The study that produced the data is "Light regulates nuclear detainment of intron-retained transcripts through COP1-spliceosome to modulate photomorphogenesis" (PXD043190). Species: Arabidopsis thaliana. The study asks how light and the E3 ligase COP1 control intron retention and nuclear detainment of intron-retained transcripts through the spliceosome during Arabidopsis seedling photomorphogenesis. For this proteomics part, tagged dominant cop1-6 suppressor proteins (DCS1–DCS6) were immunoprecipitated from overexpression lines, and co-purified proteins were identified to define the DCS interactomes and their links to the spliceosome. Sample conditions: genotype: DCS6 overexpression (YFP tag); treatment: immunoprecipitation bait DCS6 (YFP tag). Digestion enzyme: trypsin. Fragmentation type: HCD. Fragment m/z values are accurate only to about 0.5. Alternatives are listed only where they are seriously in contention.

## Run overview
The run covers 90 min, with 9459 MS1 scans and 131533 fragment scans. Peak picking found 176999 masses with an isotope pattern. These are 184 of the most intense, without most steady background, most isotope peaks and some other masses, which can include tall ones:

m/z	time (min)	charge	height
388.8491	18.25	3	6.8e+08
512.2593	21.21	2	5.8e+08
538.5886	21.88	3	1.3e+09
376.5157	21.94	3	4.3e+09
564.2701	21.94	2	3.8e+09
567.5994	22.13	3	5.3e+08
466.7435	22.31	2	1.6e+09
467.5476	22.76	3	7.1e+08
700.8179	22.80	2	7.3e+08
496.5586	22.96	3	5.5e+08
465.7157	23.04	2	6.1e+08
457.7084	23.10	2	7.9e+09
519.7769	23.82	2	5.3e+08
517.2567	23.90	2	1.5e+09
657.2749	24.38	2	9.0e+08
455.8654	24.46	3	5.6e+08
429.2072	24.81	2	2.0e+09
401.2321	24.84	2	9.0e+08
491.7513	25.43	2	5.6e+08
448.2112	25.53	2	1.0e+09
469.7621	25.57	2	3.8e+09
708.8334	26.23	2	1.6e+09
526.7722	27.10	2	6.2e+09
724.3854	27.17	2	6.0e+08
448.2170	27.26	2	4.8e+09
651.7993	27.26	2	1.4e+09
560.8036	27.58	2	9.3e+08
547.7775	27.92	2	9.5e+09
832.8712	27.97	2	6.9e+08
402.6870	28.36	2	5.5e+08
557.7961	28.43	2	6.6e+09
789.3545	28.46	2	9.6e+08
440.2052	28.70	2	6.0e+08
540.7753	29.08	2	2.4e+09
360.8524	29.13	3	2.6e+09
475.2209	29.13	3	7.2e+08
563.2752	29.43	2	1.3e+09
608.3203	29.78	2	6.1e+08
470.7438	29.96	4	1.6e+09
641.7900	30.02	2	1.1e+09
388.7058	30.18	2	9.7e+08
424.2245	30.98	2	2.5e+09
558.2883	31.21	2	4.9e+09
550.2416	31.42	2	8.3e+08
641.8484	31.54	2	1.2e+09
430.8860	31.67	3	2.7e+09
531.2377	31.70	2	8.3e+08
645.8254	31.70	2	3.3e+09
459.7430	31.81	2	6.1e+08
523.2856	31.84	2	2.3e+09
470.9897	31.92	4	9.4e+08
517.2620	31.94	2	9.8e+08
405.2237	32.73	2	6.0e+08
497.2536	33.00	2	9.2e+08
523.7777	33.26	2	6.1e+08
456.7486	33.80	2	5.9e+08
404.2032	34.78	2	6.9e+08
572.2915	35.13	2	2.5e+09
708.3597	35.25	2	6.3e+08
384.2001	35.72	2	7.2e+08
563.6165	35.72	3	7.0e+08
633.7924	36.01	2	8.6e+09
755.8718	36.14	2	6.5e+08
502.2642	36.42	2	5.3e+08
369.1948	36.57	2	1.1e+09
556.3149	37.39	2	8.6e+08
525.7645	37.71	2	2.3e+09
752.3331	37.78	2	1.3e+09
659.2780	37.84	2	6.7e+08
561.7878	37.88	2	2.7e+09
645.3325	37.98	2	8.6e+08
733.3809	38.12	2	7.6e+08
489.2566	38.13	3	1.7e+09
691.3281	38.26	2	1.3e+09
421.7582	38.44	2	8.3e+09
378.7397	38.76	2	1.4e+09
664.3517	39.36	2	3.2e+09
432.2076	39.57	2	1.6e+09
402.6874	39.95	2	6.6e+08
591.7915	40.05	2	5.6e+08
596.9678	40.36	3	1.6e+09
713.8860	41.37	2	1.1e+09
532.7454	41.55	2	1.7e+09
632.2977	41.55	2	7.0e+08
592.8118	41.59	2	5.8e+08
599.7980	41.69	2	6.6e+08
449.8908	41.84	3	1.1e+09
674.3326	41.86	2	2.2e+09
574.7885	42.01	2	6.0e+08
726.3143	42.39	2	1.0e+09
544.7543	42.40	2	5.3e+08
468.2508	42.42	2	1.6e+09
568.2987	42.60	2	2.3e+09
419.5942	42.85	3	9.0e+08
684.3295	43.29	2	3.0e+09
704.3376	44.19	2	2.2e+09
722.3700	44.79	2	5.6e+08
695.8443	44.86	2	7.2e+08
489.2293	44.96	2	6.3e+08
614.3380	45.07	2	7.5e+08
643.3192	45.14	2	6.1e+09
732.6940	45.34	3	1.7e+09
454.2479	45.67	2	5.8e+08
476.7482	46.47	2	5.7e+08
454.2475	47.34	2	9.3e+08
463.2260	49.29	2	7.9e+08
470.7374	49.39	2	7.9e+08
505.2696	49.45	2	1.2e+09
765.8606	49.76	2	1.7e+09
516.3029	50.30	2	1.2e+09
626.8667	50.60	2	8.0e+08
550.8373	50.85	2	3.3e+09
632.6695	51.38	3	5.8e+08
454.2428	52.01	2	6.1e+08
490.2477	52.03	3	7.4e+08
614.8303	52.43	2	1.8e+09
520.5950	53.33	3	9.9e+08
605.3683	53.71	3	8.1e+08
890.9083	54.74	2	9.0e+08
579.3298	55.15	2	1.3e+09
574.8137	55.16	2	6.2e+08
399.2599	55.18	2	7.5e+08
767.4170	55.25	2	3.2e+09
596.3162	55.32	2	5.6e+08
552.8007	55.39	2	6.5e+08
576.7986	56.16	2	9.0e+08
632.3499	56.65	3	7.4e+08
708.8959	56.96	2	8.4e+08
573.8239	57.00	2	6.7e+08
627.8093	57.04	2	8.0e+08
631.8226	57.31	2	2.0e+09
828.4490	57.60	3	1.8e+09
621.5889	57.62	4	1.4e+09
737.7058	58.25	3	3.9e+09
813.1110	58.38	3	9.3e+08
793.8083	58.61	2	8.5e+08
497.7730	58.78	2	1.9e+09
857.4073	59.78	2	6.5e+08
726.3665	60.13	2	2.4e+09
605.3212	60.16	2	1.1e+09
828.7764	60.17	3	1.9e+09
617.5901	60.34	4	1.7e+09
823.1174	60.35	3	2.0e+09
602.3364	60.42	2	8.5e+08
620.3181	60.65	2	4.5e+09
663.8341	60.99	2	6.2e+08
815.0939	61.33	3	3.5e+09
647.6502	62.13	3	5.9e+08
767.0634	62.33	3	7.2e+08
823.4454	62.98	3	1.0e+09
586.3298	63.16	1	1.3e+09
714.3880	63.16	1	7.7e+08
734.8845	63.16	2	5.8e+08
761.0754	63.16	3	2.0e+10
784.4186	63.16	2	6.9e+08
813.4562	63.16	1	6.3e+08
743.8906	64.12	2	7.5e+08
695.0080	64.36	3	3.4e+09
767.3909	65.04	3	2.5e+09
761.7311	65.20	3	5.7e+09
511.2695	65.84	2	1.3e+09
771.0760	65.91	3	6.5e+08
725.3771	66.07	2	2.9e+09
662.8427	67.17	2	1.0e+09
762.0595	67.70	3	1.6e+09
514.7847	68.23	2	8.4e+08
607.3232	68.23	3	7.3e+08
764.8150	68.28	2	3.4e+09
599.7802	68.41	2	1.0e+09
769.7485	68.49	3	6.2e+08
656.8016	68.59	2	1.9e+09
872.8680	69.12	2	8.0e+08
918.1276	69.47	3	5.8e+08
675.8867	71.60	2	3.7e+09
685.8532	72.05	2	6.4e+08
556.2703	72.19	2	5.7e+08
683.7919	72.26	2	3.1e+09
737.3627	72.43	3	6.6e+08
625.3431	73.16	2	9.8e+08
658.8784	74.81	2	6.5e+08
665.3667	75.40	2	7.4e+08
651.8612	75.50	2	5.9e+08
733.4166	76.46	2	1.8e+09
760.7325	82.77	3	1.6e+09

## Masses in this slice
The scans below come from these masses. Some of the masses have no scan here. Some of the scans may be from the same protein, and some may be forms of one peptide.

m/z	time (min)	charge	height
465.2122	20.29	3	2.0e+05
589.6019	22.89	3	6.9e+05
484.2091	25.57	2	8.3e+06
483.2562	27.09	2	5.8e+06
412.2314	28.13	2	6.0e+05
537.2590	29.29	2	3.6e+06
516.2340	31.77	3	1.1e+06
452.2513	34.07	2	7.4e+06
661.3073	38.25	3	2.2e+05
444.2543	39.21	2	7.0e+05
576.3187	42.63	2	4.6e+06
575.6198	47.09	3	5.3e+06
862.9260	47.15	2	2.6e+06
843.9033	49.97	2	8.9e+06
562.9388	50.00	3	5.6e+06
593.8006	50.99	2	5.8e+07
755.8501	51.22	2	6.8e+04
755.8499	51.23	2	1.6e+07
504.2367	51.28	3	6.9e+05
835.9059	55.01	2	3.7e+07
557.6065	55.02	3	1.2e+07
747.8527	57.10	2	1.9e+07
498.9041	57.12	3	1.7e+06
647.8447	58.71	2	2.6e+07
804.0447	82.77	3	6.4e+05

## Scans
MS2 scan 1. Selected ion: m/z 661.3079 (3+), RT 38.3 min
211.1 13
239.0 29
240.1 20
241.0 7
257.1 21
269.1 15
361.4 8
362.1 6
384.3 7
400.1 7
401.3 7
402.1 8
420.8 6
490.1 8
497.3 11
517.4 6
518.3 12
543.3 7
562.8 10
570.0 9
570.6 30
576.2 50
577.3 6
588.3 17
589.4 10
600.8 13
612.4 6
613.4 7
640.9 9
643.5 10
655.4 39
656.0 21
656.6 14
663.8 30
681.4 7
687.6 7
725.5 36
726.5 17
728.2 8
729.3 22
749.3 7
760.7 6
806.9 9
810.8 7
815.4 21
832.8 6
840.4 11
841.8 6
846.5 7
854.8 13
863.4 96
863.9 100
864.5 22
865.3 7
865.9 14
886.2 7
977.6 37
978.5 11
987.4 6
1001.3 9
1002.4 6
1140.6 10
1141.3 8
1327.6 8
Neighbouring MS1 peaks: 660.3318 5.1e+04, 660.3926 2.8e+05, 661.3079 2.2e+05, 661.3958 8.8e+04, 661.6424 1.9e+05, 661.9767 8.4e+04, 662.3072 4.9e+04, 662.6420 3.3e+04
Peak annotations:
517.4 → y5
588.3 → y6
725.5 → y7
840.4 → y8
420.8 → y8++
977.6 → y9
1140.6 → y10
570.6 → y10++
663.8 → y11++
729.3 → y12++
863.4 → y15++
576.2 → y15+++
257.1 → b2
239.0 → b2-H2O
987.4 → b8-H2O
497.3 → a5
655.4 → p-H2O+++
726.5 → y7 M+1
978.5 → y9 M+1
Likeliest peptide: QQPGNMWYHDHAAGLTR - 99%
Source protein: Multicopper oxidase LPR2 (LPR2, Q949X9)

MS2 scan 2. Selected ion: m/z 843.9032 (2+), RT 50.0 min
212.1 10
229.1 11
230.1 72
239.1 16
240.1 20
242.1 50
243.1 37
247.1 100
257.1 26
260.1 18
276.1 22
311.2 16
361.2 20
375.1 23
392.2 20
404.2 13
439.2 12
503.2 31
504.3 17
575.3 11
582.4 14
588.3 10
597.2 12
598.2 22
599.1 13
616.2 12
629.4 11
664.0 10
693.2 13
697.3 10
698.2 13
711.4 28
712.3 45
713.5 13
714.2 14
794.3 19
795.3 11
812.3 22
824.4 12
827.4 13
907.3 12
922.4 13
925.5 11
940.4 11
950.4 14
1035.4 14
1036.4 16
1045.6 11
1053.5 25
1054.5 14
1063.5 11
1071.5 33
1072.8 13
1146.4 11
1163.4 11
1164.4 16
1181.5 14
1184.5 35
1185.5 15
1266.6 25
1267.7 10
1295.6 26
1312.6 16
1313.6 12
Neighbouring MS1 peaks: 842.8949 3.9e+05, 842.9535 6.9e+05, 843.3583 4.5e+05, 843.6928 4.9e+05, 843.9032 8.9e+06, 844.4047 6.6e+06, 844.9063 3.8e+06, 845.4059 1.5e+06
Peak annotations:
260.1 → y2
361.2 → y3
575.3 → y5
712.3 → y6
827.4 → y7
1071.5 → y9
1184.5 → y10
1312.6 → y11
794.3 → y13++
247.1 → b2
375.1 → b3
503.2 → b4
616.2 → b5
242.1 → y2-H2O
1053.5 → y9-H2O
229.1 → b2-H2O
598.2 → b5-H2O
588.3 → a5
713.5 → y6 M+1
1054.5 → y9-H2O M+1
1185.5 → y10 M+1
1313.6 → y11 M+1
Likeliest peptide: VM(+15.99)QQIDEDHTLTQL - 99%
Source protein: Coatomer subunit epsilon-1 (At1g30630, Q9SA78) (or a close relative)

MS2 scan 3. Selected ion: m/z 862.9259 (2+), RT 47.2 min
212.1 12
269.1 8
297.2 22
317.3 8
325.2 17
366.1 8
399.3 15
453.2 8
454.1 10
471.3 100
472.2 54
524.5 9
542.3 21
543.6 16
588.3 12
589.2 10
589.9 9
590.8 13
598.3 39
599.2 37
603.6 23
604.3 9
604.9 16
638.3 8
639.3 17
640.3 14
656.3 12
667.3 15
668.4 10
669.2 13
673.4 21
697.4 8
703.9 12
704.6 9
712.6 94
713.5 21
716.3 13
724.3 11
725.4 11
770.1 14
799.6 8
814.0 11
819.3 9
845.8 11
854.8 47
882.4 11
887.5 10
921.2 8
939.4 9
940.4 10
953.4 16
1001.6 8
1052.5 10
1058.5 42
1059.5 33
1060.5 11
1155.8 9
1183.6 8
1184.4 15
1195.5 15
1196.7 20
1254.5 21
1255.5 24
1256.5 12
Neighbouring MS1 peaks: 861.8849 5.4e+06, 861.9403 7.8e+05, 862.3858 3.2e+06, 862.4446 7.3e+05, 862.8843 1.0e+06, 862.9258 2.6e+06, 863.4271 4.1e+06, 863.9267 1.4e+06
Peak annotations:
317.3 → y3
471.3 → y5
542.3 → y6
673.4 → y7
887.5 → y9
1001.6 → y10
1058.5 → y11
1195.5 → y12
598.3 → y12++
712.6 → y14++
770.1 → y15++
399.3 → b4
667.3 → b6
724.3 → b7
939.4 → b9
1052.5 → b10
1183.6 → b11
1254.5 → b12
453.2 → y5-H2O
656.3 → y7-NH3
921.2 → b9-H2O
639.3 → a6
854.8 → p-NH3++
1059.5 → y11 M+1
Likeliest peptide: VSDPMHGNTIMAPGGLK - 99%
Source protein: Phospho-2-dehydro-3-deoxyheptonate aldolase 2, chloroplastic (DHS2, Q00218)

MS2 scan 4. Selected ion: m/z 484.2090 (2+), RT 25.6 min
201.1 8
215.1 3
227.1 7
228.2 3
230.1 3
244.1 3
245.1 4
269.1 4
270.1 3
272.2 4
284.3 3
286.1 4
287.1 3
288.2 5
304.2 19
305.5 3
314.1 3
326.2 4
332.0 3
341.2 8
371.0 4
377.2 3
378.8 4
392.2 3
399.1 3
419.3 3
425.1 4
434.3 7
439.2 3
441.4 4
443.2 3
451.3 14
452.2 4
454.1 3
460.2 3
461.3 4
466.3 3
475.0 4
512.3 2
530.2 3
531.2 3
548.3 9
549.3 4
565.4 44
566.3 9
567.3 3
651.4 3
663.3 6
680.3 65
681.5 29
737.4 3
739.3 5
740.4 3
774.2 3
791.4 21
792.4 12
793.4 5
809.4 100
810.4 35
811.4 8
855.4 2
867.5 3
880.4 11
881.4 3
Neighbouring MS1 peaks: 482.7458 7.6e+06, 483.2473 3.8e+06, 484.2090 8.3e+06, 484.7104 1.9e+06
Peak annotations:
304.2 → y2
451.3 → y3
565.4 → y4
680.3 → y5
809.4 → y6
880.4 → y7
288.2 → b3
793.4 → b7
286.1 → y2-H2O
548.3 → y4-NH3
663.3 → y5-NH3
791.4 → y6-H2O
452.2 → y3 M+1
549.3 → y4-NH3 M+1
566.3 → y4 M+1
681.5 → y5 M+1
810.4 → y6 M+1
881.4 → y7 M+1
Likeliest peptide: SAEDNFER - 99%
Source protein: Coatomer subunit epsilon-1 (At1g30630, Q9SA78) (or a close relative)

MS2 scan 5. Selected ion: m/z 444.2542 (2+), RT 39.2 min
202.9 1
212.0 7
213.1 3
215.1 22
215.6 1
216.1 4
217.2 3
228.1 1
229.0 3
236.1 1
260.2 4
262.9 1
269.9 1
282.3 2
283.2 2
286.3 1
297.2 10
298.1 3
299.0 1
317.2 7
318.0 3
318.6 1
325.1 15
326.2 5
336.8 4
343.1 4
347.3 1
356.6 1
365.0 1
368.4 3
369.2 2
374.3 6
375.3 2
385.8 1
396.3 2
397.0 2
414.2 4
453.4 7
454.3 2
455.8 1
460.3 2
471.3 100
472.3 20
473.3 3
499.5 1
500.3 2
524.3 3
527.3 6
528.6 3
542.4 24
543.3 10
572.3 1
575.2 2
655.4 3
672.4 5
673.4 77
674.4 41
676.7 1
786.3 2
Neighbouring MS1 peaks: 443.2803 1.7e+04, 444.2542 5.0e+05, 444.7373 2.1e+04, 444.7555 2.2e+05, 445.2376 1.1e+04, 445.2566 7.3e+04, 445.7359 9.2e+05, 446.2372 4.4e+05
Relative to scan 3, this peptide measures about 837.34 Da lighter. Shared peaks include scan 3's y3, y5, y6 and y7. Shifted by that mass: scan 3's b10 to 215.1 (b2 here).
Peak annotations:
260.2 → y2
317.2 → y3
374.3 → y4
471.3 → y5
542.4 → y6
673.4 → y7
215.1 → b2
524.3 → y6-H2O
375.3 → y4 M+1
472.3 → y5 M+1
543.3 → y6 M+1
674.4 → y7 M+1
Likeliest peptide: TIMAPGGLK - 99%
Source protein: Phospho-2-dehydro-3-deoxyheptonate aldolase 2, chloroplastic (DHS2, Q00218)

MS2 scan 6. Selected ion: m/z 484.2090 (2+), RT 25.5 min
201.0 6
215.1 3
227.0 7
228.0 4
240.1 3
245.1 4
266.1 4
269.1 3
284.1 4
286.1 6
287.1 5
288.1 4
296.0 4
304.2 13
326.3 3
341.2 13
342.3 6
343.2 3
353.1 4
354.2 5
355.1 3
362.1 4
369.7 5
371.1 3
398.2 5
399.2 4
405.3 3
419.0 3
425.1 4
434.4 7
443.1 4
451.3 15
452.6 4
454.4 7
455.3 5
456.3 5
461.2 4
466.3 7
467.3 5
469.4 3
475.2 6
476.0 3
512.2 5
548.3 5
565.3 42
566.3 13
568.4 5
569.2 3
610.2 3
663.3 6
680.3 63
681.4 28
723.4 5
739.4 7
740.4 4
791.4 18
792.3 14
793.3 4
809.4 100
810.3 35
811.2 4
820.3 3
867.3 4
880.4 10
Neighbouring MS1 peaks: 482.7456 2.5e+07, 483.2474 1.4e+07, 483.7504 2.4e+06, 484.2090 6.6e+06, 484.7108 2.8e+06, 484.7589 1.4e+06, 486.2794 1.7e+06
The same precursor as scan 4 and at about the same time. Shared peaks include scan 4's b3, y2, y3, y4, y5, y6 and y7.
Peak annotations:
304.2 → y2
451.3 → y3
565.3 → y4
680.3 → y5
809.4 → y6
880.4 → y7
288.1 → b3
548.3 → y4-NH3
663.3 → y5-NH3
791.4 → y6-H2O
566.3 → y4 M+1
681.4 → y5 M+1
810.3 → y6 M+1
Likeliest peptide: SAEDNFER - 99%
Source protein: Coatomer subunit epsilon-1 (At1g30630, Q9SA78) (or a close relative)

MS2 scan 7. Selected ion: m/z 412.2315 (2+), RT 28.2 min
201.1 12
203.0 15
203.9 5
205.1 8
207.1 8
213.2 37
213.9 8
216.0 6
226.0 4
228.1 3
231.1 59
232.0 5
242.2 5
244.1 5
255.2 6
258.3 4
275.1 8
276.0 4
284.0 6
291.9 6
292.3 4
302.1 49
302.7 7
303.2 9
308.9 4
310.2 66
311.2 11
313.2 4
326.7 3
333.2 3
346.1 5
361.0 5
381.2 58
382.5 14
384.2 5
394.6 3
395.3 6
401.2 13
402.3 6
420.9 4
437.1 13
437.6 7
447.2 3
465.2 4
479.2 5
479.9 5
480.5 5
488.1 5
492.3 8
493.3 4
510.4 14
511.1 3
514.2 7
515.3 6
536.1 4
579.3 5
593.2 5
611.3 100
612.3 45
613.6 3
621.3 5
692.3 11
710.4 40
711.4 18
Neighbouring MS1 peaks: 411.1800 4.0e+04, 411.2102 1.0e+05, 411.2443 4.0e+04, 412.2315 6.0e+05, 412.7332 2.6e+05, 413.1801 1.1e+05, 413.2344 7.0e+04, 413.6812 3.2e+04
Peak annotations:
310.2 → y2
381.2 → y3
510.4 → y4
611.3 → y5
710.4 → y6
213.2 → b2
514.2 → b5
492.3 → y4-H2O
692.3 → y6-H2O
612.3 → y5 M+1
711.4 → y6 M+1
Likeliest peptide: LVTEAYK - 99%
Source protein: Nucleoid-associated protein At2g24020, chloroplastic (STIC2, O82230) (or a close relative)

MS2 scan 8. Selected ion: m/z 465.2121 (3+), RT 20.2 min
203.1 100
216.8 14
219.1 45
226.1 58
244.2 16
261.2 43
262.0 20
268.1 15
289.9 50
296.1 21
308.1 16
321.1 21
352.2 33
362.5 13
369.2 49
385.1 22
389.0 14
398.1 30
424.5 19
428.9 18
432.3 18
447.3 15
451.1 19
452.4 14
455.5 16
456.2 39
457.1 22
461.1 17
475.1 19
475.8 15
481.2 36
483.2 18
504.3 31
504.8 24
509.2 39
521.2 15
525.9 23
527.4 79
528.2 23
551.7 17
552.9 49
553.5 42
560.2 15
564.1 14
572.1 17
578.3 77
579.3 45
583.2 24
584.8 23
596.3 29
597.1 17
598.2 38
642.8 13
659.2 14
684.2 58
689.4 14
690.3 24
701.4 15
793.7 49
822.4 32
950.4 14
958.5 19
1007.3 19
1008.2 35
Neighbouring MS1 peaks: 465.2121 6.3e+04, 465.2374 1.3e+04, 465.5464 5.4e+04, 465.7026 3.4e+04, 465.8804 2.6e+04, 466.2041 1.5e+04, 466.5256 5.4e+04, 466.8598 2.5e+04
Peak annotations:
261.2 → y2
481.2 → y4
578.3 → y5
822.4 → y7
950.4 → y8
475.8 → y8++
504.3 → y9++
552.9 → y10++
596.3 → y11++
398.1 → y11+++
203.1 → b2
689.4 → y6-H2O
369.2 → y10+++ or b4-H2O
Likeliest peptide: SDSPGKDEPGYNK - 99%
Source protein: RPM1-interacting protein 4 (RIN4) family protein (At2g04410, F4IV84)

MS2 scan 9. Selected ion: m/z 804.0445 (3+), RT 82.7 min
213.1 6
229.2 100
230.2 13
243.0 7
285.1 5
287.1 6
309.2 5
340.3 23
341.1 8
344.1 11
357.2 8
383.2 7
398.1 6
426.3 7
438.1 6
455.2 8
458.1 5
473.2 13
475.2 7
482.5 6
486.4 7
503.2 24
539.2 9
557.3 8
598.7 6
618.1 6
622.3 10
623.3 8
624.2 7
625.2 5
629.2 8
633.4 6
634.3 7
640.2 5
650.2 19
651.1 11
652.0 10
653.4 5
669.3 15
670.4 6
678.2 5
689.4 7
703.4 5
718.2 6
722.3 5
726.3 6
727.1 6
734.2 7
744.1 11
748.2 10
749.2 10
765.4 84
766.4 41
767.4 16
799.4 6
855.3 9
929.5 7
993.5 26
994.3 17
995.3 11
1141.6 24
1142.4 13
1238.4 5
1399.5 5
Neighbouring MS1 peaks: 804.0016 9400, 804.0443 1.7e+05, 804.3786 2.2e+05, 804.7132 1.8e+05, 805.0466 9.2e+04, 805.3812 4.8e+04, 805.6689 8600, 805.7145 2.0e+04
Peak annotations:
229.2 → y2
344.1 → y3
993.5 → y9
285.1 → b3
669.3 → b7
726.3 → b8
855.3 → b9
1141.6 → b12
473.2 → y4-H2O
765.4 → y6-NH3
670.4 → b7 M+1
766.4 → y6-NH3 M+1
994.3 → y9 M+1
Likeliest peptide: INGLDGVGEGNDLYPGGQYFDPL - 90%
Source protein: Chlorophyll a-b binding protein 3, chloroplastic (LHCB3, Q9S7M0)

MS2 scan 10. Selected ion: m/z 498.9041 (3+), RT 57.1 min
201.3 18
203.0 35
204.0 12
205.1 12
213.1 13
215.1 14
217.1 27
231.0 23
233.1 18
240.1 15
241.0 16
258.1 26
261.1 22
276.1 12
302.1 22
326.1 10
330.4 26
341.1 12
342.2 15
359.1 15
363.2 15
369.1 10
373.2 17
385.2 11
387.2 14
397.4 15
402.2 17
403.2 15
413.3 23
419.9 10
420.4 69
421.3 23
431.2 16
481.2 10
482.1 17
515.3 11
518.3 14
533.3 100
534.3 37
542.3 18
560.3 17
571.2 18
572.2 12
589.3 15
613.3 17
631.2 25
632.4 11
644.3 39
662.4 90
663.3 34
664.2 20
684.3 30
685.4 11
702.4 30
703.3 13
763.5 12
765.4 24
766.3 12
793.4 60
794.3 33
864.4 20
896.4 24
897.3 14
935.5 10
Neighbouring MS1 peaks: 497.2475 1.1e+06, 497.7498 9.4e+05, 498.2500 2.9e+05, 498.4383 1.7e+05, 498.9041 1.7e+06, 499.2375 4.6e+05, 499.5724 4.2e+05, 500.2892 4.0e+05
Peak annotations:
276.1 → y2
363.2 → y3
420.4 → y4
533.3 → y5
662.4 → y6
793.4 → y7
397.4 → y7++
864.4 → y8
935.5 → y9
217.1 → b2
431.2 → b4
560.3 → b5
702.4 → b7
402.2 → y4-H2O
515.3 → y5-H2O
644.3 → y6-H2O
413.3 → b4-H2O
542.3 → b5-H2O
613.3 → b6-H2O
684.3 → b7-H2O
421.3 → y4 M+1
534.3 → y5 M+1
663.3 → y6 M+1
685.4 → b7-H2O M+1
703.3 → b7 M+1
794.3 → y7 M+1
Likeliest peptide: TDITEAAMELGSEK - 99%
Source protein: Nucleoid-associated protein At2g24020, chloroplastic (STIC2, O82230)

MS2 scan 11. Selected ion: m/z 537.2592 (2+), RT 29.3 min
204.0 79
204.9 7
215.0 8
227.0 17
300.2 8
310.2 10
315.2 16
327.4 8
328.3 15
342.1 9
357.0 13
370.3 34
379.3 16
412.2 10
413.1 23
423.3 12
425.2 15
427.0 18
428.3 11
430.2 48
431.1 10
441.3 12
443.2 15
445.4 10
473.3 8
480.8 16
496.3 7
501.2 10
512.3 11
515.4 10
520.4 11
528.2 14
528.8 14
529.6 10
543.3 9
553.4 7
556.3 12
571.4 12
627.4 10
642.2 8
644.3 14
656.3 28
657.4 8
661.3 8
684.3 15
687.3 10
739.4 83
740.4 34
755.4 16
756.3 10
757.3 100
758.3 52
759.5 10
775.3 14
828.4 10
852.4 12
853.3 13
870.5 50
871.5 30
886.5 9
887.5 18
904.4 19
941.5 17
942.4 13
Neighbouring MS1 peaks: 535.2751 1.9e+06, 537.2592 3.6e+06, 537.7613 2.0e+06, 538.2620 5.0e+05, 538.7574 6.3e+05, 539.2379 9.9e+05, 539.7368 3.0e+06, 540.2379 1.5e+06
Peak annotations:
204.0 → y2
644.3 → y6
887.5 → y8
315.2 → b3
430.2 → b4
656.3 → b6
757.3 → b7
870.5 → b8
941.5 → b9
300.2 → y3-NH3
412.2 → b4-H2O
413.1 → b4-NH3
739.4 → b7-H2O
852.4 → b8-H2O
528.2 → p-H2O++
431.1 → b4 M+1
657.4 → b6 M+1
740.4 → b7-H2O M+1
758.3 → b7 M+1
871.5 → b8 M+1
942.4 → b9 M+1
Likeliest peptide: DAKDPETLAN - 99%
Source protein: Coatomer subunit epsilon-1 (At1g30630, Q9SA78) (or a close relative)

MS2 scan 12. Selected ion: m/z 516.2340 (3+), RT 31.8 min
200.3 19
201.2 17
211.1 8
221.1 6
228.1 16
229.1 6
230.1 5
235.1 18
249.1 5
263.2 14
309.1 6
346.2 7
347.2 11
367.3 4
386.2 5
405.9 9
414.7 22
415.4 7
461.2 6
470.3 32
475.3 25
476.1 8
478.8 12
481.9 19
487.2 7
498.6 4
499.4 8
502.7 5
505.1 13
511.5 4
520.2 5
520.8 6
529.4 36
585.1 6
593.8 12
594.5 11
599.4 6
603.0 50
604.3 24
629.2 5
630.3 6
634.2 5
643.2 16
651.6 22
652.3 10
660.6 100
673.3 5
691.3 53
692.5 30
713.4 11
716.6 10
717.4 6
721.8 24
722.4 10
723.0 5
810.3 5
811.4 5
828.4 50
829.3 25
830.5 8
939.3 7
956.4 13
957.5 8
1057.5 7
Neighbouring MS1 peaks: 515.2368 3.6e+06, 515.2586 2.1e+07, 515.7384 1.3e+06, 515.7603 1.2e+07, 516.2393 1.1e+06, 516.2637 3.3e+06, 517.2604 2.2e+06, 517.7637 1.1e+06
Peak annotations:
347.2 → y3
475.3 → y4
604.3 → y5
691.3 → y6
346.2 → y6++
828.4 → y7
414.7 → y7++
956.4 → y8
478.8 → y8++
1057.5 → y9
529.4 → y9++
603.0 → y10++
660.6 → y11++
228.1 → b2
629.2 → b11++
673.3 → y6-H2O
810.3 → y7-H2O
405.9 → y7-H2O++
593.8 → y10-H2O++
211.1 → b2-NH3
476.1 → y4 M+1
692.5 → y6 M+1
829.3 → y7 M+1
957.5 → y8 M+1
Likeliest peptide: NLDFTQHSEQGDR - 99%
Source protein: Phospho-2-dehydro-3-deoxyheptonate aldolase 2, chloroplastic (DHS2, Q00218)

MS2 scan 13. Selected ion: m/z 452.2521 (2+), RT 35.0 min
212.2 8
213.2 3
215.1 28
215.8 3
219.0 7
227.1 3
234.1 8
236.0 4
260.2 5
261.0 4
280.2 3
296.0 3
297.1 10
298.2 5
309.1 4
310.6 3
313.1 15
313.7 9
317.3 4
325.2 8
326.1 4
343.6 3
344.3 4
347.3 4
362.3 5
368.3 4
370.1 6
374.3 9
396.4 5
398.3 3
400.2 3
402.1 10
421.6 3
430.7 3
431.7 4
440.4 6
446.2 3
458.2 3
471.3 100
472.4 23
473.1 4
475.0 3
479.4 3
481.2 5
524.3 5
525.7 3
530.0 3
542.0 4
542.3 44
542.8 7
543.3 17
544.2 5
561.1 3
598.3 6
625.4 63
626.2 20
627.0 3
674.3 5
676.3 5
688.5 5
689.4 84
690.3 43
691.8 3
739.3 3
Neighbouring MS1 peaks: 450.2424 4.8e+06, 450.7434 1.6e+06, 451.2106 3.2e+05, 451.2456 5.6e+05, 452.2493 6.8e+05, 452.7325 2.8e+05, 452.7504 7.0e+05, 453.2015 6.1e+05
Compared with scan 5, this peptide measures about 16.00 Da heavier. Recurring here: that scan's b2, y2, y3, y4, y5 and y6. Moved by the same mass: scan 5's y7 to 689.4.
Peak annotations:
260.2 → y2
317.3 → y3
374.3 → y4
471.3 → y5
542.3 → y6
689.4 → y7
402.1 → y8++
215.1 → b2
362.3 → b3
472.4 → y5 M+1
690.3 → y7 M+1
Likeliest peptide: TIM(+15.99)APGGLK - 99%
Source protein: Phospho-2-dehydro-3-deoxyheptonate aldolase 2, chloroplastic (DHS2, Q00218)

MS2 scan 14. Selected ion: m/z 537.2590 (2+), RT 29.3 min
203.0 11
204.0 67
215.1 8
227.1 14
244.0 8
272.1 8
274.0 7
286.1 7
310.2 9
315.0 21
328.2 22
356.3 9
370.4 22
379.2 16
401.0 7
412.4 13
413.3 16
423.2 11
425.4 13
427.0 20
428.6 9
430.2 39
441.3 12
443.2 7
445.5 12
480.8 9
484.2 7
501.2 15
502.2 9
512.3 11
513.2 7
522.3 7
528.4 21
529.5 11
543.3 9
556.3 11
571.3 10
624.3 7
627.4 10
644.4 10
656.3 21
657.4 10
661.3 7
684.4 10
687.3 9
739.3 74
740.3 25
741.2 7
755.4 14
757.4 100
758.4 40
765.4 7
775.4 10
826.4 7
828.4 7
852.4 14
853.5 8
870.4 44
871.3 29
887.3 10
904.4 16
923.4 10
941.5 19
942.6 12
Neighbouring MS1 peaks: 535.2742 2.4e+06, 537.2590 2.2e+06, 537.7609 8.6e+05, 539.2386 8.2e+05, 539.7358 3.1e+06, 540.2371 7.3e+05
Same precursor as scan 11 and at about the same time. Recurring here: that scan's b4, b6, b7, b8, b9, y2, y6 and y8.
Peak annotations:
204.0 → y2
644.4 → y6
887.3 → y8
430.2 → b4
656.3 → b6
757.4 → b7
870.4 → b8
941.5 → b9
739.3 → b7-H2O
852.4 → b8-H2O
923.4 → b9-H2O
528.4 → p-H2O++
657.4 → b6 M+1
758.4 → b7 M+1
853.5 → b8-H2O M+1
871.3 → b8 M+1
942.6 → b9 M+1
Likeliest peptide: DAKDPETLAN - 99%
Source protein: Coatomer subunit epsilon-1 (At1g30630, Q9SA78) (or a close relative)

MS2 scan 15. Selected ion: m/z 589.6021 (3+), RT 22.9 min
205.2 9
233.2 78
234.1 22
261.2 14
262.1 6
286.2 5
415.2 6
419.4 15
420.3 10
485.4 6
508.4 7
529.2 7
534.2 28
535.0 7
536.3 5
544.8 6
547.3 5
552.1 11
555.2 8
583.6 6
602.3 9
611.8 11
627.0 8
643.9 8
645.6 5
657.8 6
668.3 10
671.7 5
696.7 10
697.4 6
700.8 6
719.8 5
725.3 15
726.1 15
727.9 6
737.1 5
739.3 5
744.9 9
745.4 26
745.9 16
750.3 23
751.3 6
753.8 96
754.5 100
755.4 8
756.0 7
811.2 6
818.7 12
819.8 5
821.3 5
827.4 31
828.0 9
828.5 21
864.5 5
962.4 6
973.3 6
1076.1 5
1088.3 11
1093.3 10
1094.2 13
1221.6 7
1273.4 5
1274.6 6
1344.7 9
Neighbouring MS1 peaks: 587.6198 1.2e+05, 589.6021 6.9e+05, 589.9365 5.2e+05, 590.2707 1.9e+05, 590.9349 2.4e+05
Peak annotations:
419.4 → y4
534.2 → y5
750.3 → y7
864.5 → y8
1093.3 → y10
547.3 → y10++
1221.6 → y11
611.8 → y11++
668.3 → y12++
696.7 → y13++
725.3 → y14++
753.8 → y15++
827.4 → y16++
552.1 → y16+++
261.2 → b2
602.3 → y11-H2O++
744.9 → y15-H2O++
529.2 → b6-NH3
233.2 → a2
751.3 → y7 M+1
Likeliest peptide: LFGGGNKDNNSEDGQSK - 99%
Source protein: Nucleoid-associated protein At2g24020, chloroplastic (STIC2, O82230)

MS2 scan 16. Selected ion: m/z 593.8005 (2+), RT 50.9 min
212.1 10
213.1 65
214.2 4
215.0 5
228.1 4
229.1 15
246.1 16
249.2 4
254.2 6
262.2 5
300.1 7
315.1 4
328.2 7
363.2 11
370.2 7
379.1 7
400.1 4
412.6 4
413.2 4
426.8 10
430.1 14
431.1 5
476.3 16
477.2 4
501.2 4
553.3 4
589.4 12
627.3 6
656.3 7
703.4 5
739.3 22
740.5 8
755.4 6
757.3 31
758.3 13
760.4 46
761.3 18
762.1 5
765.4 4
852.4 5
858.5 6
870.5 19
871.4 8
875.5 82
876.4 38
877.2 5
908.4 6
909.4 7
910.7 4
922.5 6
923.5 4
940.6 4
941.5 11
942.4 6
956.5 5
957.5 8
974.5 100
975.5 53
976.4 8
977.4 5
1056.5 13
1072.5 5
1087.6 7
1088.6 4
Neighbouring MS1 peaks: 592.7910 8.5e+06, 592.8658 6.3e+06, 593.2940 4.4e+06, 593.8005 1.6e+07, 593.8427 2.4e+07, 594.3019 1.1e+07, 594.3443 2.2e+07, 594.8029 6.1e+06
Against scan 11, this peptide measures about 113.08 Da heavier. Shared peaks include that scan's b3, b6, b8 and b9.
Peak annotations:
246.1 → y2
315.1 → b3
656.3 → b6
870.5 → b8
941.5 → b9
228.1 → y2-H2O
229.1 → y2-NH3
300.1 → y3-NH3
852.4 → b8-H2O
426.8 → b8-H2O++
430.1 → b4 or y4
739.3 → y7-H2O or b7-H2O
757.3 → y7 or b7
871.4 → b8 M+1
942.4 → b9 M+1
Likeliest peptide: DAKDPETLANL - 99%
Source protein: Coatomer subunit epsilon-1 (At1g30630, Q9SA78) (or a close relative)

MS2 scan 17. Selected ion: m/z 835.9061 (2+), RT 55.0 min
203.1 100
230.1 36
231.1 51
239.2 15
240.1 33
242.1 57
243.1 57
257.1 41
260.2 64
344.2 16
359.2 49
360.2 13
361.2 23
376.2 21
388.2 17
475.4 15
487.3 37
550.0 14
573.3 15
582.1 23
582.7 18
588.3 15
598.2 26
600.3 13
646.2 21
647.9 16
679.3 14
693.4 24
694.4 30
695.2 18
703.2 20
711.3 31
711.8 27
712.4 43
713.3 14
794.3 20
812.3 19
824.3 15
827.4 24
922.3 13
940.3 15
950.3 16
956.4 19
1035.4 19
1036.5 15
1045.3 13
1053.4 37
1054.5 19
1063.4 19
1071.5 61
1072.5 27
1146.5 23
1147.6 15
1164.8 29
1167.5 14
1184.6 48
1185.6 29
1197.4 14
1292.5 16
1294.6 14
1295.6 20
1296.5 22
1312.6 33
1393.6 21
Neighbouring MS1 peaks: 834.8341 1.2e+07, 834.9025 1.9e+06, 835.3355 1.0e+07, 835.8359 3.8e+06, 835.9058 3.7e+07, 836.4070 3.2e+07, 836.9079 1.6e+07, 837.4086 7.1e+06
Relative to scan 2, the neutral mass is about 15.99 Da lighter. The peaks in common include that scan's y2, y3, y6, y7, y9, y10 and y11. Shifted by that mass: scan 2's b2 to 231.1, b3 to 359.2, b4 to 487.3, b5 to 600.3.
Peak annotations:
260.2 → y2
361.2 → y3
712.4 → y6
827.4 → y7
956.4 → y8
1071.5 → y9
1184.6 → y10
1312.6 → y11
231.1 → b2
359.2 → b3
487.3 → b4
600.3 → b5
1197.4 → b10
242.1 → y2-H2O
243.1 → y2-NH3
344.2 → y3-NH3
694.4 → y6-H2O
1294.6 → y11-H2O
1295.6 → y11-NH3
1292.5 → b11-H2O
1393.6 → b12-H2O
203.1 → a2
360.2 → b3 M+1
713.3 → y6 M+1
1072.5 → y9 M+1
1185.6 → y10 M+1
Likeliest peptide: VMQQIDEDHTLTQL - 99%
Source protein: Coatomer subunit epsilon-1 (At1g30630, Q9SA78) (or a close relative)

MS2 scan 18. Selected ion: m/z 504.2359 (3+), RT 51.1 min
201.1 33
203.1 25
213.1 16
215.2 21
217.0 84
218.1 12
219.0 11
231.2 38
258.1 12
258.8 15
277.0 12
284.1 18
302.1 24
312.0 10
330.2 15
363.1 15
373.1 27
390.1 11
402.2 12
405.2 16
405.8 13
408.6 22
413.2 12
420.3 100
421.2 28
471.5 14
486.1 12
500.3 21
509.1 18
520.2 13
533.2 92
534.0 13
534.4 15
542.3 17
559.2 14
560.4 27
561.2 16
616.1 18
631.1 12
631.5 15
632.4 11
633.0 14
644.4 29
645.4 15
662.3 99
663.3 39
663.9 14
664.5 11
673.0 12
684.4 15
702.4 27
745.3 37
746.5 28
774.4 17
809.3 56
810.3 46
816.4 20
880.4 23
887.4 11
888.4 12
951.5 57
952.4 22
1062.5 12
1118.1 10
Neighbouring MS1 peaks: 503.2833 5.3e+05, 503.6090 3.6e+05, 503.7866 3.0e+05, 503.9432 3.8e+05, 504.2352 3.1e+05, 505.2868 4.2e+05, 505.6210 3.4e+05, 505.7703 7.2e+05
Against scan 10, the neutral mass is about 16.00 Da heavier. Recurring here: that scan's b2, b5, b7, y3, y4, y5 and y6. Shifted by that mass, divided by the ion's charge: that scan's y7 to 809.3, y7++ to 405.2, y8 to 880.4, y9 to 951.5.
Peak annotations:
363.1 → y3
420.3 → y4
533.2 → y5
662.3 → y6
809.3 → y7
405.2 → y7++
880.4 → y8
951.5 → y9
217.0 → b2
330.2 → b3
560.4 → b5
702.4 → b7
402.2 → y4-H2O
644.4 → y6-H2O
413.2 → b4-H2O
542.3 → b5-H2O
302.1 → a3
421.2 → y4 M+1
645.4 → y6-H2O M+1
663.3 → y6 M+1
952.4 → y9 M+1
Likeliest peptide: TDITEAAM(+15.99)ELGSEK - 99%
Source protein: Nucleoid-associated protein At2g24020, chloroplastic (STIC2, O82230)

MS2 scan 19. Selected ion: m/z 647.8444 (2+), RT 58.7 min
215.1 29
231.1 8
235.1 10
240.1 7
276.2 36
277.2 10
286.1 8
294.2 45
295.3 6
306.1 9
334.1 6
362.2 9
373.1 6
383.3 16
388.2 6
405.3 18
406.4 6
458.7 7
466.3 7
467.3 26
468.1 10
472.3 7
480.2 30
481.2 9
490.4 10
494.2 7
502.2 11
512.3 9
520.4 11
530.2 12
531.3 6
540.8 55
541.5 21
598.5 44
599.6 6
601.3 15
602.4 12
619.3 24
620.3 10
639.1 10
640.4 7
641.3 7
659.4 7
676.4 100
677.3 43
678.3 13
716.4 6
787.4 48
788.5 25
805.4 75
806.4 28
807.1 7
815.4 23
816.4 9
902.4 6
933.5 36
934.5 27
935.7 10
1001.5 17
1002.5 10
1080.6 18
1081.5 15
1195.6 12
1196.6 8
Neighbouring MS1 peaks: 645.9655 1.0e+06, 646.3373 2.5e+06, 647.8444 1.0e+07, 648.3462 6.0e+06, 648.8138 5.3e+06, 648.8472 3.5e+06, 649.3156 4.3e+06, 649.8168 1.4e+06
Peak annotations:
294.2 → y2
480.2 → y3
676.4 → y5
805.4 → y6
933.5 → y7
467.3 → y7++
1080.6 → y8
540.8 → y8++
1195.6 → y9
598.5 → y9++
215.1 → b2
362.2 → b3
619.3 → b5
716.4 → b6
815.4 → b7
1001.5 → b8
276.2 → y2-H2O
659.4 → y5-NH3
472.3 → b4-H2O
601.3 → b5-H2O
334.1 → a3
787.4 → a7 or y6-H2O
639.1 → p-H2O++
481.2 → y3 M+1
620.3 → b5 M+1
677.3 → y5 M+1
806.4 → y6 M+1
816.4 → b7 M+1
934.5 → y7 M+1
1002.5 → b8 M+1
1081.5 → y8 M+1
1196.6 → y9 M+1
Likeliest peptide: VDFKEPVWFK - 99%
Source protein: Chlorophyll a-b binding protein 3, chloroplastic (LHCB3, Q9S7M0)

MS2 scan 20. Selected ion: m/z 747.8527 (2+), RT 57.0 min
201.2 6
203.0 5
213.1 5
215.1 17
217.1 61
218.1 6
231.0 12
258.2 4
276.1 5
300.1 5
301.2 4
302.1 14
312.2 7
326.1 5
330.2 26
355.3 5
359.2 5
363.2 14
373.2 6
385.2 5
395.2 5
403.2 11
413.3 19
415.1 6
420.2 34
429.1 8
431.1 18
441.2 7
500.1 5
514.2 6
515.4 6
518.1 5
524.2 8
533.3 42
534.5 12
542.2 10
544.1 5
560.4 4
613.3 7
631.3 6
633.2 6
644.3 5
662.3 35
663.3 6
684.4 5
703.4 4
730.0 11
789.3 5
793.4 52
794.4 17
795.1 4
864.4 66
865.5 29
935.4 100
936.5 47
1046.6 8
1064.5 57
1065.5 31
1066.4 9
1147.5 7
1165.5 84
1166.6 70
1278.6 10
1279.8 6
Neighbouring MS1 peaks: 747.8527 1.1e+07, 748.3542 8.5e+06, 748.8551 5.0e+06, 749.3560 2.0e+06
The same neutral mass as scan 10, at another charge and at about the same time. Shared peaks include scan 10's y2, y3, y4, y5, y6, y7, y8 and y9.
Peak annotations:
276.1 → y2
363.2 → y3
420.2 → y4
533.3 → y5
662.3 → y6
793.4 → y7
864.4 → y8
935.4 → y9
1064.5 → y10
1165.5 → y11
1278.6 → y12
217.1 → b2
330.2 → b3
431.1 → b4
560.4 → b5
631.3 → b6
258.2 → y2-H2O
644.3 → y6-H2O
1046.6 → y10-H2O
1147.5 → y11-H2O
312.2 → b3-H2O
413.3 → b4-H2O
542.2 → b5-H2O
613.3 → b6-H2O
684.4 → b7-H2O
302.1 → a3
403.2 → a4 or y4-NH3
534.5 → y5 M+1
663.3 → y6 M+1
794.4 → y7 M+1
865.5 → y8 M+1
936.5 → y9 M+1
1065.5 → y10 M+1
1166.6 → y11 M+1
1279.8 → y12 M+1
Likeliest peptide: TDITEAAMELGSEK - 99%
Source protein: Nucleoid-associated protein At2g24020, chloroplastic (STIC2, O82230)

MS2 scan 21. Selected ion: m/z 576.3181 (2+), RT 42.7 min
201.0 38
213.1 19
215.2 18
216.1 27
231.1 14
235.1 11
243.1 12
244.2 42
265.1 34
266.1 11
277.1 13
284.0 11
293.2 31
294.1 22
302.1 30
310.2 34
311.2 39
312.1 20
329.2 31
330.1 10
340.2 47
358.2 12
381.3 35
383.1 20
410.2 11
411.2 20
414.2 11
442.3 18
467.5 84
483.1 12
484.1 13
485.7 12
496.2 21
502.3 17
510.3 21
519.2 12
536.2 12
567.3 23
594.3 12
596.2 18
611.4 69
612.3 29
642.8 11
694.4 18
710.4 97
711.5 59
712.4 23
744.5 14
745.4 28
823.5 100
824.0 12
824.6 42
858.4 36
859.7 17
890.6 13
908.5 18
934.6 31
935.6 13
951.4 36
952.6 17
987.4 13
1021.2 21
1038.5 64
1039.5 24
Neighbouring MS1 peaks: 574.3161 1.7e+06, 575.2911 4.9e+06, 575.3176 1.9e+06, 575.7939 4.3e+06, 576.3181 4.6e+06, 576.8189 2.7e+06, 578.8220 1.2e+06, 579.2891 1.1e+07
Compared with scan 7, this peptide measures about 328.17 Da heavier. The peaks in common include scan 7's y2, y3, y4, y5 and y6.
Peak annotations:
310.2 → y2
381.3 → y3
510.3 → y4
611.4 → y5
710.4 → y6
823.5 → y7
951.4 → y8
1038.5 → y9
201.0 → b2
329.2 → b3
442.3 → b4
594.3 → y5-NH3
311.2 → b3-H2O
987.4 → b9-H2O
414.2 → a4
567.3 → p-H2O++
612.3 → y5 M+1
711.5 → y6 M+1
952.6 → y8 M+1
1039.5 → y9 M+1
Likeliest peptide: LSQLVTEAYK - 99%
Source protein: Nucleoid-associated protein At2g24020, chloroplastic (STIC2, O82230)

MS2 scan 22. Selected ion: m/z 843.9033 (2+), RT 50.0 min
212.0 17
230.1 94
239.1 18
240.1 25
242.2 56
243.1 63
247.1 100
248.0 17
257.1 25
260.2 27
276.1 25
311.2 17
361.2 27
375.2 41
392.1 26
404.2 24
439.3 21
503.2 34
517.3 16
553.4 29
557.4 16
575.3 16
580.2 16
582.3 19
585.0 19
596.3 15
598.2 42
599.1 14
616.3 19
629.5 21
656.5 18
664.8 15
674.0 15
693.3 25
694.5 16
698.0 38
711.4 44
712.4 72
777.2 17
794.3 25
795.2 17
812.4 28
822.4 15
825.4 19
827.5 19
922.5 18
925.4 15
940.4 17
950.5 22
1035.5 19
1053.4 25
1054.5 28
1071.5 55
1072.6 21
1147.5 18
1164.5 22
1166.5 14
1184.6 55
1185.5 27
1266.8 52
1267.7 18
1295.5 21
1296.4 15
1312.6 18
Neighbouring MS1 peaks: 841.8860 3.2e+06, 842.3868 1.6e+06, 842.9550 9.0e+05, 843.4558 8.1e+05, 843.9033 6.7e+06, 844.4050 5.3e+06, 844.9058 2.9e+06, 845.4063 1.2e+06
Same precursor as scan 2 and at about the same time. Shared peaks include that scan's y2, y3, y5, y6, y7, y9, y10 and y11.
Peak annotations:
260.2 → y2
361.2 → y3
575.3 → y5
712.4 → y6
827.5 → y7
1071.5 → y9
1184.6 → y10
1312.6 → y11
247.1 → b2
375.2 → b3
503.2 → b4
616.3 → b5
242.2 → y2-H2O
243.1 → y2-NH3
1054.5 → y9-NH3
1166.5 → y10-H2O
598.2 → b5-H2O or b10-H2O++
1072.6 → y9 M+1
1185.5 → y10 M+1
Likeliest peptide: VM(+15.99)QQIDEDHTLTQL - 99%
Source protein: Coatomer subunit epsilon-1 (At1g30630, Q9SA78) (or a close relative)

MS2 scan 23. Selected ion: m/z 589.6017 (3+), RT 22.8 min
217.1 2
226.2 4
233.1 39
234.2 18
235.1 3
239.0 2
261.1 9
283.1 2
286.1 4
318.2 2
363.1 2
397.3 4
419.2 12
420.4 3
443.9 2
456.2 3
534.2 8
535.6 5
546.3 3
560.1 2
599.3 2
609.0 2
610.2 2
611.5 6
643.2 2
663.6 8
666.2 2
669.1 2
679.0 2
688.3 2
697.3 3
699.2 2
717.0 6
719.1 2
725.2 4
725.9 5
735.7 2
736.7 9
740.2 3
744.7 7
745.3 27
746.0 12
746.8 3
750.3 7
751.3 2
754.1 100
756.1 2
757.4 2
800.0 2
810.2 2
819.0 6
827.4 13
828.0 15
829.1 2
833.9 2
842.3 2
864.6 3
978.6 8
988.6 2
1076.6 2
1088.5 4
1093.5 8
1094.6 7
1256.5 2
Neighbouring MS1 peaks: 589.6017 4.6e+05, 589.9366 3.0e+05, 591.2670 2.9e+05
Same precursor as scan 15 and at about the same time. Shared peaks include scan 15's y4, y5, y7, y10, y11++, y14++, y15++ and y16++.
Peak annotations:
234.2 → y2
419.2 → y4
534.2 → y5
750.3 → y7
978.6 → y9
1093.5 → y10
611.5 → y11++
725.2 → y14++
754.1 → y15++
827.4 → y16++
261.1 → b2
318.2 → b3
546.3 → b6
217.1 → y2-NH3
233.1 → a2
745.3 → y15-NH3++ or y15-H2O++
420.4 → y4 M+1
751.3 → y7 M+1
Likeliest peptide: LFGGGNKDNNSEDGQSK - 99%
Source protein: Nucleoid-associated protein At2g24020, chloroplastic (STIC2, O82230)

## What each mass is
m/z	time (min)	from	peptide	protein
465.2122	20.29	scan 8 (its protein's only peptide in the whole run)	SDSPGKDEPGYNK	RPM1-interacting protein 4 (RIN4) family protein (F4IV84) (rests on one peptide)
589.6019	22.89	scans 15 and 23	LFGGGNKDNNSEDGQSK	STIC2
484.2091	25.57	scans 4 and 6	SAEDNFER	At1g30630 (or a close relative)
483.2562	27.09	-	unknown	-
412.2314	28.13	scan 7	LVTEAYK	STIC2 (or a close relative)
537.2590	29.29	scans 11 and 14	DAKDPETLAN	At1g30630 (or a close relative)
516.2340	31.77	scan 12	NLDFTQHSEQGDR	DHS2
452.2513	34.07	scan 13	TIM(+15.99)APGGLK	DHS2
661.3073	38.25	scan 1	QQPGNMWYHDHAAGLTR	LPR2
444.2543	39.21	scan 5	TIMAPGGLK	DHS2
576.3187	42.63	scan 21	LSQLVTEAYK	STIC2
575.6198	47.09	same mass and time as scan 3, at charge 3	VSDPMHGNTIMAPGGLK	DHS2
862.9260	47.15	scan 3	VSDPMHGNTIMAPGGLK	DHS2
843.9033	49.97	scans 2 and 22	VM(+15.99)QQIDEDHTLTQL	At1g30630 (or a close relative)
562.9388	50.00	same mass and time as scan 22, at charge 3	VM(+15.99)QQIDEDHTLTQL	At1g30630 (or a close relative)
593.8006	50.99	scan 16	DAKDPETLANL	At1g30630 (or a close relative)
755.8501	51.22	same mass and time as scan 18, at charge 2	TDITEAAM(+15.99)ELGSEK	STIC2
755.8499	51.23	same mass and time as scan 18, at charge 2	TDITEAAM(+15.99)ELGSEK	STIC2
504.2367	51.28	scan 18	TDITEAAM(+15.99)ELGSEK	STIC2
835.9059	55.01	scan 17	VMQQIDEDHTLTQL	At1g30630 (or a close relative)
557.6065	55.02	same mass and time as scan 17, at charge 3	VMQQIDEDHTLTQL	At1g30630 (or a close relative)
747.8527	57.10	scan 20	TDITEAAMELGSEK	STIC2
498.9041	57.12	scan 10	TDITEAAMELGSEK	STIC2
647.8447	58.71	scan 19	VDFKEPVWFK	LHCB3
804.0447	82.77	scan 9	INGLDGVGEGNDLYPGGQYFDPL	LHCB3

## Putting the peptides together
- Scans 2, 4, 6, 11, 14, 16, 17 and 22: 4 peptides of Coatomer subunit epsilon-1 (At1g30630, Q9SA78). These scans cover residues 161-174, 236-246 and 279-286 of its 292 residues. Each could also come from a close relative.
- Scans 3, 5, 12 and 13: 3 peptides of Phospho-2-dehydro-3-deoxyheptonate aldolase 2, chloroplastic (DHS2, Q00218). These scans cover residues 233-245 and 395-411 of its 507 residues.
- Scans 7, 10, 15, 18, 20, 21 and 23: 4 peptides of Nucleoid-associated protein At2g24020, chloroplastic (STIC2, O82230). These scans cover residues 52-68 and 127-150 of its 182 residues. 1 of the peptides could also come from a close relative.
- Scans 9 and 19: 2 peptides of Chlorophyll a-b binding protein 3, chloroplastic (LHCB3, Q9S7M0). These scans cover residues 122-131 and 175-197 of its 265 residues.